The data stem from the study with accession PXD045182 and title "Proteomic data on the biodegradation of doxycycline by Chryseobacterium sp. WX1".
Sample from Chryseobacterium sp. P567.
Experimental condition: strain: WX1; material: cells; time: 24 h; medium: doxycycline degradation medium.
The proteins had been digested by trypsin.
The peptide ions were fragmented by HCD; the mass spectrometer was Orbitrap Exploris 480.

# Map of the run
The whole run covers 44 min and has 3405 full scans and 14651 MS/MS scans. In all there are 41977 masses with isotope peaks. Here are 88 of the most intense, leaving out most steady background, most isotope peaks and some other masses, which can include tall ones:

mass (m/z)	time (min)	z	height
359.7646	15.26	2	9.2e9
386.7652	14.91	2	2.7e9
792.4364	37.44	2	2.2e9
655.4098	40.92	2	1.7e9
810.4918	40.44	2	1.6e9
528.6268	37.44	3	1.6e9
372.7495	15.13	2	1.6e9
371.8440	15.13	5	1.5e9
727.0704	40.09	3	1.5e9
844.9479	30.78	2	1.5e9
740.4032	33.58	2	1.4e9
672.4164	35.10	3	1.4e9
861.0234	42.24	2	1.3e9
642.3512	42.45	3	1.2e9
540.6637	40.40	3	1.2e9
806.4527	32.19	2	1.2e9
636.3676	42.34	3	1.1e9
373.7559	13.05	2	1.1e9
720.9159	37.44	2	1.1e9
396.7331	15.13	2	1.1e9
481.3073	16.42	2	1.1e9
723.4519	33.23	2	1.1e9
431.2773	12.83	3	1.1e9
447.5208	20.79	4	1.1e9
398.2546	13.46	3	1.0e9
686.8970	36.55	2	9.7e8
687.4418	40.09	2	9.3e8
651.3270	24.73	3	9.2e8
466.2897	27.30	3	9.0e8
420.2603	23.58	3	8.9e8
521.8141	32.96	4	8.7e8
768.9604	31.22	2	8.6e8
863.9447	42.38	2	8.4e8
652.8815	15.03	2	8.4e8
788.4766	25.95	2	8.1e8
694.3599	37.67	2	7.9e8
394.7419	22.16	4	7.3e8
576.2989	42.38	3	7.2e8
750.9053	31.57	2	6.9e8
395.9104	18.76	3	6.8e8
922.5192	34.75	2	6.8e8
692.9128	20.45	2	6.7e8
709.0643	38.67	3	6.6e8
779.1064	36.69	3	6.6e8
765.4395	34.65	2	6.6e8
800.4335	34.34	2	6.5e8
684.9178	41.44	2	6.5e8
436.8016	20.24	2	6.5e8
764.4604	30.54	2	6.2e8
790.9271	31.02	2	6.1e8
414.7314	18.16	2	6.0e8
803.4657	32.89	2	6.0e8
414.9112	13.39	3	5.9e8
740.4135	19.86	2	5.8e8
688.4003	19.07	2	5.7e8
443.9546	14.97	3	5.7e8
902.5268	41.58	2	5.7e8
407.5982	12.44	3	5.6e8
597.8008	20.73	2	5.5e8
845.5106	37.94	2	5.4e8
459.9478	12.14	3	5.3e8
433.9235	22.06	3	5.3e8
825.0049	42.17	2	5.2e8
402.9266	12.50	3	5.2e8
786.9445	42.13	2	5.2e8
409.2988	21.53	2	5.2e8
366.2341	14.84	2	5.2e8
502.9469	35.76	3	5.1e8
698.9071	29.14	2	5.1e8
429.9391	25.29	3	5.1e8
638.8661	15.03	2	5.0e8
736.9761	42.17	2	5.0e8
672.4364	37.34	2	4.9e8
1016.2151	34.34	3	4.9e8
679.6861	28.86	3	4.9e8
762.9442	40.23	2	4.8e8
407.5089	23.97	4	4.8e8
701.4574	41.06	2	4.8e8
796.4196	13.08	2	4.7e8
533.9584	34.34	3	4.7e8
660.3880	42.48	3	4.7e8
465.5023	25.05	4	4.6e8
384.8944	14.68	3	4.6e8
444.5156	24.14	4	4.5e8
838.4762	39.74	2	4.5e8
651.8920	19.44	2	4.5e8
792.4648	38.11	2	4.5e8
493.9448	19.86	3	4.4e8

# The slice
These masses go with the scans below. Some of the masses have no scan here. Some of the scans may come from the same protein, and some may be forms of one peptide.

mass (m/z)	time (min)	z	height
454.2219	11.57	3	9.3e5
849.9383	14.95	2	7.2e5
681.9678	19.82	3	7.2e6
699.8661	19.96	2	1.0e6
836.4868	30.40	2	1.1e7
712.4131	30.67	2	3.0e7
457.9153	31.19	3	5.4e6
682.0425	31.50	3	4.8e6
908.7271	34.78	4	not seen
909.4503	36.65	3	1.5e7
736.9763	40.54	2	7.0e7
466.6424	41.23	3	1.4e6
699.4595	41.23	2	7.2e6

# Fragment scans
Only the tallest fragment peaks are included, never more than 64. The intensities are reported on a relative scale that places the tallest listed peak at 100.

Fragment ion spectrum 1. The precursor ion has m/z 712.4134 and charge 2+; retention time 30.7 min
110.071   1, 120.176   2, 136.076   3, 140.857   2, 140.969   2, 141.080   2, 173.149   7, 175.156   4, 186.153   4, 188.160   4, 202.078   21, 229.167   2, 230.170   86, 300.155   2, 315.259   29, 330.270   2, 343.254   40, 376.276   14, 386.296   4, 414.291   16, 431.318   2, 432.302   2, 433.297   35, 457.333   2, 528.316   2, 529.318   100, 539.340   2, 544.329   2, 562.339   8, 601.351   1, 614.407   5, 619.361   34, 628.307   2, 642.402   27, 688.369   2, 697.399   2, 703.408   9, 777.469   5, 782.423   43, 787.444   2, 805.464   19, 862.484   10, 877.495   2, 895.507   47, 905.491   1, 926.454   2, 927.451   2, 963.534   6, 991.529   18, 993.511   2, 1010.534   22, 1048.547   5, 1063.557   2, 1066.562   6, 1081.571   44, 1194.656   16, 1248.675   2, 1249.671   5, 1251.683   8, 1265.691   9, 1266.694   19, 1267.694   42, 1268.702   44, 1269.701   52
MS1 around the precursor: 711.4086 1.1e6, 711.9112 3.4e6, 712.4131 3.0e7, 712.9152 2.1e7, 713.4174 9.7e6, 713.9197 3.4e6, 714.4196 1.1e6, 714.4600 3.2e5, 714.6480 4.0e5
Annotated peaks:
- 376.276: y1
- 433.297: y2
- 562.339: y3
- 619.361: y4
- 782.423: y5
- 895.507: y6
- 1010.534: y7
- 1081.571: y8
- 343.254: b1
- 414.291: b2
- 529.318: b3
- 642.402: b4
- 805.464: b5
- 862.484: b6
- 991.529: b7
- 1048.547: b8
- 544.329: y3-H2O
- 601.351: y4-H2O
- 877.495: y6-H2O
- 993.511: y7-NH3
- 1063.557: y8-H2O
- 315.259: a1
- 386.296: a2
- 614.407: a4
- 777.469: a5
- 963.534: a7
- 703.408: precursor-H2O^2+
- 300.155: int(ADI)
- 136.076: imm Y
- 230.170: intact tag
Best candidate: (+229.16)-IADIYGEGK(+229.16) 99%
Source protein: Dienelactone hydrolase family protein (EU348_07185, A0A411DKU0, Chryseobacterium indologenes)

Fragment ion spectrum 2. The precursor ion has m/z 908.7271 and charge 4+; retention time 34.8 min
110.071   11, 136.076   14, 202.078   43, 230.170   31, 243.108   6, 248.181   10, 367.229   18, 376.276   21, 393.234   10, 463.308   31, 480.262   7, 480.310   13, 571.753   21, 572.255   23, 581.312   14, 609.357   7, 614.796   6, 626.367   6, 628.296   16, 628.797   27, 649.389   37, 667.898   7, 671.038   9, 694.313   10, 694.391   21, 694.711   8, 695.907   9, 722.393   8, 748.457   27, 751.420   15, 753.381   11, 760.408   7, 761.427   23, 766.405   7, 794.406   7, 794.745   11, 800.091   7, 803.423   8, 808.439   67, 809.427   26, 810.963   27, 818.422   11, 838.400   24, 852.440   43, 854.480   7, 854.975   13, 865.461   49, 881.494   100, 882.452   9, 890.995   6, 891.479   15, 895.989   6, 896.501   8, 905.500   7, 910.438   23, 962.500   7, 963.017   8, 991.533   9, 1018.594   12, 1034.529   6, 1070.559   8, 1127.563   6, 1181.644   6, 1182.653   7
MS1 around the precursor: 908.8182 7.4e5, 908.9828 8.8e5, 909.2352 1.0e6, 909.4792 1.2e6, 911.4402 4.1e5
Annotated peaks:
- 376.276: y1
- 463.308: y2
- 649.389: y3
- 748.457: y4
- 1018.594: y8
- 1181.644: y9
- 695.907: b9^2+
- 761.427: b10^2+
- 810.963: b11^2+
- 854.480: b12^2+
- 818.422: y14-NH3^2+
- 895.989: b13-H2O^2+
- 136.076: imm Y
- 230.170: intact tag
- 854.975: b12^2+ M+1
- 1182.653: y9 M+1
Best candidate: (+229.16)-AYSK(+229.16)PTNIGMVSTNGSANQAYGGGVVWSK(+229.16) 90%
Source protein: Translocation/assembly module TamB (EU348_15215, A0A411DQ54, Chryseobacterium indologenes)

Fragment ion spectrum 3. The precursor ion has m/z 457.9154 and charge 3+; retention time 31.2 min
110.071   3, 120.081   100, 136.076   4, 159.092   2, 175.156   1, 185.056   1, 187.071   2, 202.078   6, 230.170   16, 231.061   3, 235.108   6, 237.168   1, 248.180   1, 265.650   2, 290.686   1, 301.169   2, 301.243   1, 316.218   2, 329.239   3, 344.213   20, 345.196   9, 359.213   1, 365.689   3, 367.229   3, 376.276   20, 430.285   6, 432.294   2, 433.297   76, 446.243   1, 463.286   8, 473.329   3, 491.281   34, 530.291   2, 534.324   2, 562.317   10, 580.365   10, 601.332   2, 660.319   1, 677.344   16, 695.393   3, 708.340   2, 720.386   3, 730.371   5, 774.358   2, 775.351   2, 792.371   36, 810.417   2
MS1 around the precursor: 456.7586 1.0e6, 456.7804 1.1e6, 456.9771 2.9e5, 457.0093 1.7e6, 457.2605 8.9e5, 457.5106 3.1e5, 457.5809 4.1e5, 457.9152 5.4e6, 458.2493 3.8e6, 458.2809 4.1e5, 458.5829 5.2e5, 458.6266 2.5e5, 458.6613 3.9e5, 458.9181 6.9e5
Annotated peaks:
- 376.276: y1
- 433.297: y2
- 580.365: y3
- 290.686: y3^2+
- 695.393: y4
- 810.417: y5
- 344.213: b1
- 491.281: b2
- 562.317: b3
- 677.344: b4
- 792.371: b5
- 660.319: b4-NH3
- 774.358: b5-H2O
- 775.351: b5-NH3
- 316.218: a1
- 463.286: a2
- 534.324: a3
- 187.071: int(AD)
- 231.061: int(DD)
- 120.081: imm F
- 230.170: intact tag
Best candidate: (+229.16)-NFADDFGK(+229.16) 99%
Source protein: Translocation/assembly module TamB (EU348_15215, A0A411DQ54, Chryseobacterium indologenes)

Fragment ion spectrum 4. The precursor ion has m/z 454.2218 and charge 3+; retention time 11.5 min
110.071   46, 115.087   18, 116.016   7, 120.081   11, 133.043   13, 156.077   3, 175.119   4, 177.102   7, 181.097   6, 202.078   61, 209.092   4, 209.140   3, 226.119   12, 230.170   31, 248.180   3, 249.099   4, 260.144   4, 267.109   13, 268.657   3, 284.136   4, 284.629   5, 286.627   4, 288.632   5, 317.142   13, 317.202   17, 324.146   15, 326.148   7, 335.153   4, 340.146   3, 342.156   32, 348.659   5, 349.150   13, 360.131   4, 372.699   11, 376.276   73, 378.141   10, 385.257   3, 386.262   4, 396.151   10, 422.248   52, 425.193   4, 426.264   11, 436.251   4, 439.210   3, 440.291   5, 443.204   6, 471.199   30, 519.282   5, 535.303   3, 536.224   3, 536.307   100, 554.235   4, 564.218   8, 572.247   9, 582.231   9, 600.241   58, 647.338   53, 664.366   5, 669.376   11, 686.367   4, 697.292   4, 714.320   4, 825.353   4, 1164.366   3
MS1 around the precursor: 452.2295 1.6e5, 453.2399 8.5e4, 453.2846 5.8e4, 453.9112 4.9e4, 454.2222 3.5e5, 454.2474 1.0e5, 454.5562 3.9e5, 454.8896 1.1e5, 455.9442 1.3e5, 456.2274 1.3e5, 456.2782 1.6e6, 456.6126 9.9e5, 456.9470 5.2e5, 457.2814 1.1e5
Annotated peaks:
- 376.276: y1
- 536.307: y2
- 268.657: y2^2+
- 664.366: y3
- 342.156: b3
- 471.199: b4
- 600.241: b5
- 697.292: b6
- 349.150: b6^2+
- 825.353: b7
- 519.282: y2-NH3
- 260.144: y2-NH3^2+
- 647.338: y3-NH3
- 372.699: y4-NH3^2+
- 324.146: b3-H2O
- 582.231: b5-H2O
- 340.146: b6-H2O^2+
- 177.102: a2
- 443.204: a4
- 572.247: a5
- 226.119: int(PQ)
- 249.099: int(HE-H2O)
- 267.109: int(HE)
- 378.141: int(HEE-H2O)
- 396.151: int(HEE)
- 110.071: imm H
- 120.081: imm F
- 133.043: imm C(cam)
- 230.170: intact tag
Best candidate: GFHEEPQC(+57.02)K(+229.16) 99%
Source protein: 4Fe-4S dicluster domain-containing protein (EU348_20410, A0A411DSR4, Chryseobacterium indologenes)

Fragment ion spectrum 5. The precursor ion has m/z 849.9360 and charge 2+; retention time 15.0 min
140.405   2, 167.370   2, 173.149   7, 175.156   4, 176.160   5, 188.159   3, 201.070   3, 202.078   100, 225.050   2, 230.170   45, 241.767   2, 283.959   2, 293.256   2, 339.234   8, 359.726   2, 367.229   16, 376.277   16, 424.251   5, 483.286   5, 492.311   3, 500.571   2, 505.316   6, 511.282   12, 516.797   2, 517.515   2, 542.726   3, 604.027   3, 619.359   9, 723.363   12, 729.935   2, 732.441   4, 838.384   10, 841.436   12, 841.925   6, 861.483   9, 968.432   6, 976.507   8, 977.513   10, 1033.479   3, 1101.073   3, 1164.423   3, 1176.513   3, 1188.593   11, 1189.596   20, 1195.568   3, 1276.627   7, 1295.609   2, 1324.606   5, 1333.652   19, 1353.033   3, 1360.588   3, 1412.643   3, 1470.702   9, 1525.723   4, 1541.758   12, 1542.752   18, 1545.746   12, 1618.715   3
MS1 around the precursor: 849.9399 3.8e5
Annotated peaks:
- 376.277: y1
- 505.316: y2
- 619.359: y3
- 732.441: y4
- 861.483: y5
- 976.507: y6
- 1188.593: y8
- 367.229: b1
- 424.251: b2
- 511.282: b3
- 723.363: b5
- 838.384: b6
- 339.234: a1
- 483.286: a3
- 841.436: precursor-NH3^2+
- 230.170: intact tag
- 977.513: y6 M+1
Best candidate: (+229.16)-HGSPDDELNEK(+229.16) 65%; alternatively (+229.16)-HGSPDDEINEK(+229.16) 35%
The sequence fits with Ile and with Leu.
Source protein: Translocation/assembly module TamB (EU348_15215, A0A411DQ54, Chryseobacterium indologenes)

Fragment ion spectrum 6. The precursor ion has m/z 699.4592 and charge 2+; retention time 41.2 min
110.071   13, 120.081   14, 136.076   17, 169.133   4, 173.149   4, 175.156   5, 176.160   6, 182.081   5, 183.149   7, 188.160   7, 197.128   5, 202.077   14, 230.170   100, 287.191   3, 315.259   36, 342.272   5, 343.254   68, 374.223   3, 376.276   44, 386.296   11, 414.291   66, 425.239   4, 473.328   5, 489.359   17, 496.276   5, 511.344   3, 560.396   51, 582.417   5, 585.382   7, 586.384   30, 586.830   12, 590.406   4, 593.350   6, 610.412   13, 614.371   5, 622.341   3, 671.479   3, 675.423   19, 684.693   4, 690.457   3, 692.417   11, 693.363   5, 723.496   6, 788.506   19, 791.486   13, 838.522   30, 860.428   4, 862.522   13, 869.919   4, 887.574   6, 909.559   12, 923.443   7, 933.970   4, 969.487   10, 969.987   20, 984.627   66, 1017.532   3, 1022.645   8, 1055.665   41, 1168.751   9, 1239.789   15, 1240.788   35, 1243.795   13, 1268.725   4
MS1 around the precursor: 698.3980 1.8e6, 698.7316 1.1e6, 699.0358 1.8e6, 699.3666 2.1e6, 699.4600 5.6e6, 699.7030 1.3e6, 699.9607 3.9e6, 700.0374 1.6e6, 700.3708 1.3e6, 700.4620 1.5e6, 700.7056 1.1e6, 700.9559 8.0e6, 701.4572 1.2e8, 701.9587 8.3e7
Annotated peaks:
- 376.276: y1
- 489.359: y2
- 560.396: y3
- 675.423: y4
- 788.506: y5
- 887.574: y6
- 984.627: y7
- 1055.665: y8
- 343.254: b1
- 414.291: b2
- 511.344: b3
- 610.412: b4
- 723.496: b5
- 838.522: b6
- 909.559: b7
- 1022.645: b8
- 315.259: a1
- 386.296: a2
- 582.417: a4
- 690.457: precursor-H2O^2+
- 169.133: int(PV-CO)
- 197.128: int(PV)
- 425.239: int(PVLD)
- 496.276: int(PVLDA)
- 230.170: intact tag
Best candidate: (+229.16)-IAPVLDALK(+229.16) 99%
Source protein: Dihydropteroate synthase (sul2, A0A411DI98, Chryseobacterium indologenes)

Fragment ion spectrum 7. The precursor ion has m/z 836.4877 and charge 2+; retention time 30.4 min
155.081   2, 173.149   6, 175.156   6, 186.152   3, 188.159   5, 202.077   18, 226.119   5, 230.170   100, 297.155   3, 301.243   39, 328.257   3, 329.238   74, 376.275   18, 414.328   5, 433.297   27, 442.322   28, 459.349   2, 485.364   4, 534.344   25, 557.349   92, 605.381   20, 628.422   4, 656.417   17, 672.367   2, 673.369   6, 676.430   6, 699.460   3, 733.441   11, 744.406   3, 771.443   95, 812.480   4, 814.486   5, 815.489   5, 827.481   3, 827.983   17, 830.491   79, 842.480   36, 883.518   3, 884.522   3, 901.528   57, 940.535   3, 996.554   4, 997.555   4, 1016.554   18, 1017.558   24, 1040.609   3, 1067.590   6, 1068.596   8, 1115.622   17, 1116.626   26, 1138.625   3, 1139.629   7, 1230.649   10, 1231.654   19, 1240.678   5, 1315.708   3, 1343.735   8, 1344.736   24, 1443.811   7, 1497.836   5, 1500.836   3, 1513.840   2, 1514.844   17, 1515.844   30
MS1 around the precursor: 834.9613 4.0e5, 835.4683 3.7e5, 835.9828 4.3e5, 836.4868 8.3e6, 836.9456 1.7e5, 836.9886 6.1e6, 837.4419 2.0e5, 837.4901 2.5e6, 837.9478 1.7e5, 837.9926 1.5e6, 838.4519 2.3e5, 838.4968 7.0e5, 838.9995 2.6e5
Annotated peaks:
- 376.275: y1
- 433.297: y2
- 534.344: y3
- 605.381: y4
- 733.441: y6
- 830.491: y7
- 901.528: y8
- 1016.554: y9
- 1115.622: y10
- 1230.649: y11
- 1343.735: y12
- 672.367: y12^2+
- 329.238: b1
- 442.322: b2
- 557.349: b3
- 656.417: b4
- 771.443: b5
- 842.480: b6
- 996.554: b8
- 1067.590: b9
- 1138.625: b10
- 812.480: y7-H2O
- 883.518: y8-H2O
- 301.243: a1
- 414.328: a2
- 628.422: a4
- 814.486: a6
- 827.481: precursor-H2O^2+
- 155.081: int(PG)
- 226.119: int(APG)
- 297.155: int(APGA)
- 230.170: intact tag
- 815.489: a6 M+1
- 884.522: y8-H2O M+1
- 997.555: b8 M+1
- 1068.596: b9 M+1
Best candidate: (+229.16)-VIDVDAPGAATGK(+229.16) 99%
Source protein: Translocation/assembly module TamB (EU348_15215, A0A411DQ54, Chryseobacterium indologenes)

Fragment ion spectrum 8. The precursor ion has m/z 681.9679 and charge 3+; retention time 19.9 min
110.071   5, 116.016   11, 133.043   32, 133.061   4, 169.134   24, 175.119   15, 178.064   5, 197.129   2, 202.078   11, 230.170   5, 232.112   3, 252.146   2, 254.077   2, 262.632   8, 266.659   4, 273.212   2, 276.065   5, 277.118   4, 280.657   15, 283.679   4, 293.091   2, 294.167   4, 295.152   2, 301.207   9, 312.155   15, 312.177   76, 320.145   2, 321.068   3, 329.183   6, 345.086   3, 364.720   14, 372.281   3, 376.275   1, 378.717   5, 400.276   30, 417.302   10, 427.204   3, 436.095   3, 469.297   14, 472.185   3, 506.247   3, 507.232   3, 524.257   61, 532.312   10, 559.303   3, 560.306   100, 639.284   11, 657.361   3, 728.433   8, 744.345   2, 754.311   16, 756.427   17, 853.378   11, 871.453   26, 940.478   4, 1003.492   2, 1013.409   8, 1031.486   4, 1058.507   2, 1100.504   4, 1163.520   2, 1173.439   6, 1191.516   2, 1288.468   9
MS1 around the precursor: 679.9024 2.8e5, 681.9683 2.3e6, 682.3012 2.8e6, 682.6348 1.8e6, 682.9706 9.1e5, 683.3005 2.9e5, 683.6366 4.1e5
Annotated peaks:
- 175.119: y1
- 312.177: y2
- 427.204: y3
- 524.257: y4
- 262.632: y4^2+
- 639.284: y5
- 320.145: y5^2+
- 754.311: y6
- 853.378: y7
- 1013.409: y8
- 1173.439: y9
- 1288.468: y10
- 301.207: b1
- 400.276: b2
- 560.306: b3
- 657.361: b4
- 756.427: b5
- 871.453: b6
- 1031.486: b7
- 1191.516: b8
- 294.167: y2-H2O
- 295.152: y2-NH3
- 506.247: y4-H2O
- 507.232: y4-NH3
- 273.212: a1
- 372.281: a2
- 532.312: a3
- 728.433: a5
- 1003.492: a7
- 1163.520: a8
- 169.134: int(PV-CO)
- 197.129: int(PV)
- 276.065: int(DC(+57.02))
- 312.155: int(PVD)
- 321.068: int(C(+57.02)C(+57.02))
- 436.095: int(DC(+57.02)C(+57.02))
- 472.185: int(C(+57.02)PVD)
- 110.071: imm H
- 133.043: imm C(cam)
- 230.170: intact tag
Best candidate: (+229.16)-AVC(+57.02)PVDC(+57.02)C(+57.02)VDDPDHR 99%
Source protein: 4Fe-4S dicluster domain-containing protein (EU348_20410, A0A411DSR4, Chryseobacterium indologenes)

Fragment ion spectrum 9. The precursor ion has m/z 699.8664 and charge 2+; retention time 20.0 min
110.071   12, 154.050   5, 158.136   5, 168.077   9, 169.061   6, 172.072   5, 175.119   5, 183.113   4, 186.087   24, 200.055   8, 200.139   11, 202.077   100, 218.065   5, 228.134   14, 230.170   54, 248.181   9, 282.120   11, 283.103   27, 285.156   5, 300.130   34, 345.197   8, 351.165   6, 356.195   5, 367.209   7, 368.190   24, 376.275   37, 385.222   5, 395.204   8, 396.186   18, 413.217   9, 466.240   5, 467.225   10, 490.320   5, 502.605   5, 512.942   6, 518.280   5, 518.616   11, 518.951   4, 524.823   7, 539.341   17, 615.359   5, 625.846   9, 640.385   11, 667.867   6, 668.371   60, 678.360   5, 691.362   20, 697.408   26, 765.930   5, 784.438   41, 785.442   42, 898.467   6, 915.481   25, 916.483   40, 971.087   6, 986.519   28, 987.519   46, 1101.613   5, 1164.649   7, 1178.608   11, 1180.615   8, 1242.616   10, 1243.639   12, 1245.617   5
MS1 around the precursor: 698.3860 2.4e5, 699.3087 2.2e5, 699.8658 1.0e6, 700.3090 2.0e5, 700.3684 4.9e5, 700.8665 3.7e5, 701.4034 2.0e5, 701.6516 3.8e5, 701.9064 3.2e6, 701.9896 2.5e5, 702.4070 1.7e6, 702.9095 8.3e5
Annotated peaks:
- 376.275: y1
- 539.341: y2
- 640.385: y3
- 697.408: y4
- 784.438: y5
- 915.481: y6
- 986.519: y7
- 186.087: b2
- 300.130: b3
- 413.217: b4
- 168.077: b2-H2O
- 169.061: b2-NH3
- 282.120: b3-H2O
- 283.103: b3-NH3
- 395.204: b4-H2O
- 396.186: b4-NH3
- 466.240: b5-H2O
- 467.225: b5-NH3
- 385.222: a4
- 691.362: precursor-NH3^2+
- 285.156: int(GNI)
- 356.195: int(GNIA)
- 230.170: intact tag
Best candidate: QGNIAMSGTYK(+229.16) 99%
Source protein: Translocation/assembly module TamB (EU348_15215, A0A411DQ54, Chryseobacterium indologenes)

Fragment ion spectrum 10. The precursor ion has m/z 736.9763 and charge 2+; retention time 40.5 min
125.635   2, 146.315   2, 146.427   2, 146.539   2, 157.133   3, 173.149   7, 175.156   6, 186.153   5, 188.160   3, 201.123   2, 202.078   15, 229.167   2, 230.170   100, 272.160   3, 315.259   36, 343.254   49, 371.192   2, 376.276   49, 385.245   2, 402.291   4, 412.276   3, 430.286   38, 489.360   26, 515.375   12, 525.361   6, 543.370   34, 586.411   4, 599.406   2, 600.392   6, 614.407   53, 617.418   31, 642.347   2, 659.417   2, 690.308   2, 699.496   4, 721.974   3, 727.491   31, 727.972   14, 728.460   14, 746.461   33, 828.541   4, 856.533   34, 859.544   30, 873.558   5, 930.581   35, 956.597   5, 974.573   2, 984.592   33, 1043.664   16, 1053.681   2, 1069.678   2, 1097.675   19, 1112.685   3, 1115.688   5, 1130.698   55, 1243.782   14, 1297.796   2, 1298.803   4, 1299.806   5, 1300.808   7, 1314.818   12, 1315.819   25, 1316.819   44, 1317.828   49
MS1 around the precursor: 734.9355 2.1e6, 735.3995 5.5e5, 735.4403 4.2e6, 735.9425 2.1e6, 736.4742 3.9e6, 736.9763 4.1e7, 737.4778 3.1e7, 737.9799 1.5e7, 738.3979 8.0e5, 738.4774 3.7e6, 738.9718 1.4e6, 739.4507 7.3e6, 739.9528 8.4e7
Annotated peaks:
- 376.276: y1
- 489.360: y2
- 617.418: y3
- 746.461: y4
- 859.544: y5
- 930.581: y6
- 1043.664: y7
- 1130.698: y8
- 343.254: b1
- 430.286: b2
- 543.370: b3
- 614.407: b4
- 727.491: b5
- 856.533: b6
- 984.592: b7
- 1097.675: b8
- 599.406: y3-H2O
- 600.392: y3-NH3
- 1112.685: y8-H2O
- 412.276: b2-H2O
- 525.361: b3-H2O
- 315.259: a1
- 402.291: a2
- 515.375: a3
- 586.411: a4
- 699.496: a5
- 828.541: a6
- 956.597: a7
- 1069.678: a8
- 727.972: precursor-H2O^2+
- 728.460: precursor-NH3^2+
- 201.123: int(SL)
- 272.160: int(SLA)
- 371.192: int(LEQ)
- 385.245: int(SLAL)
- 230.170: intact tag
Best candidate: (+229.16)-ISLALEQLK(+229.16) 99%
Source protein: Dienelactone hydrolase family protein (EU348_07185, A0A411DKU0, Chryseobacterium indologenes)

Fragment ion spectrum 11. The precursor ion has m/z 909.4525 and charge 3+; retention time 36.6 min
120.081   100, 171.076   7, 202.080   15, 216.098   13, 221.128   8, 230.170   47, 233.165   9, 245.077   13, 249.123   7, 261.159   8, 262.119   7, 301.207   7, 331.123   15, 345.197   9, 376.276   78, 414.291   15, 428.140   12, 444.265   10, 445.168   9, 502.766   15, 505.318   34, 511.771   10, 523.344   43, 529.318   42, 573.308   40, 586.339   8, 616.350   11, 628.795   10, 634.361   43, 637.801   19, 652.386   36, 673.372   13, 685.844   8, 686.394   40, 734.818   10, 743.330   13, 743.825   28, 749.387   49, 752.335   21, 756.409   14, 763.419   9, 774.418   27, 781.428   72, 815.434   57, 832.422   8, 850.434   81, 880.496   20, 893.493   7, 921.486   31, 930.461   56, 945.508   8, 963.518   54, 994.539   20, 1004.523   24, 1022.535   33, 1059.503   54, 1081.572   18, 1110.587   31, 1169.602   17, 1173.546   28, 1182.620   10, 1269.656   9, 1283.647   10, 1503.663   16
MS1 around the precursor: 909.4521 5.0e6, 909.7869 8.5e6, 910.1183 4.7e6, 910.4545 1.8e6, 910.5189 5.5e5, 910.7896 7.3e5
Annotated peaks:
- 376.276: y1
- 523.344: y2
- 652.386: y3
- 781.428: y4
- 880.496: y5
- 994.539: y6
- 1081.572: y7
- 1182.620: y8
- 1269.656: y9
- 301.207: b1
- 414.291: b2
- 529.318: b3
- 586.339: b4
- 673.372: b5
- 774.418: b6
- 921.486: b7
- 1022.535: b8
- 1169.602: b9
- 1283.647: b10
- 763.419: y4-H2O
- 756.409: b6-H2O
- 1004.523: b8-H2O
- 893.493: a7
- 202.080: int(NS)
- 221.128: int(TF-CO)
- 249.123: int(TF)
- 262.119: int(FN)
- 120.081: imm F
- 230.170: intact tag
Best candidate: (+229.16)-ALN(+0.98)GSTFTFNSSSTSNVEEFK(+229.16) 99%
Source protein: Translocation/assembly module TamB (EU348_15215, A0A411DQ54, Chryseobacterium indologenes)

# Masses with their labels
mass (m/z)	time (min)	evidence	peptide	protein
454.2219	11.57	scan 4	GFHEEPQC(+57.02)K(+229.16)	4Fe-4S dicluster domain-containing protein (A0A411DSR4)
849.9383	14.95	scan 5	(+229.16)-HGSPDDELNEK(+229.16) (I or L uncertain)	Translocation/assembly module TamB (A0A411DQ54)
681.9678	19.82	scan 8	(+229.16)-AVC(+57.02)PVDC(+57.02)C(+57.02)VDDPDHR	4Fe-4S dicluster domain-containing protein (A0A411DSR4)
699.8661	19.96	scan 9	QGNIAMSGTYK(+229.16)	Translocation/assembly module TamB (A0A411DQ54)
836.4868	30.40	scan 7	(+229.16)-VIDVDAPGAATGK(+229.16)	Translocation/assembly module TamB (A0A411DQ54)
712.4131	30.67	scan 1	(+229.16)-IADIYGEGK(+229.16)	Dienelactone hydrolase family protein (A0A411DKU0)
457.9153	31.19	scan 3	(+229.16)-NFADDFGK(+229.16)	Translocation/assembly module TamB (A0A411DQ54)
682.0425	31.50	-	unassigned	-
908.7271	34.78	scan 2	(+229.16)-AYSK(+229.16)PTNIGMVSTNGSANQAYGGGVVWSK(+229.16)	Translocation/assembly module TamB (A0A411DQ54)
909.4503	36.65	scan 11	(+229.16)-ALN(+0.98)GSTFTFNSSSTSNVEEFK(+229.16)	Translocation/assembly module TamB (A0A411DQ54)
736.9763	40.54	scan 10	(+229.16)-ISLALEQLK(+229.16)	Dienelactone hydrolase family protein (A0A411DKU0)
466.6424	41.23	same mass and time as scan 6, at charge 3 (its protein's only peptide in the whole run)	(+229.16)-IAPVLDALK(+229.16)	sul2 (rests on one peptide)
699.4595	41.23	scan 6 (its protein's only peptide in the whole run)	(+229.16)-IAPVLDALK(+229.16)	sul2 (rests on one peptide)

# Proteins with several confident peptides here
- Scans 1 and 10: 2 peptides of Dienelactone hydrolase family protein (EU348_07185, A0A411DKU0, Chryseobacterium indologenes). These scans cover residues 78-86 and 112-120 of its 247 residues.
- Scans 2, 3, 5, 7, 9 and 11: 6 peptides of Translocation/assembly module TamB (EU348_15215, A0A411DQ54, Chryseobacterium indologenes). These scans cover residues 438-445, 663-675, 849-859, 1210-1230, 1296-1306 and 1536-1564 of its 1596 residues.
- Scans 4 and 8: 2 peptides of 4Fe-4S dicluster domain-containing protein (EU348_20410, A0A411DSR4, Chryseobacterium indologenes). These scans cover residues 77-100 of its 116 residues.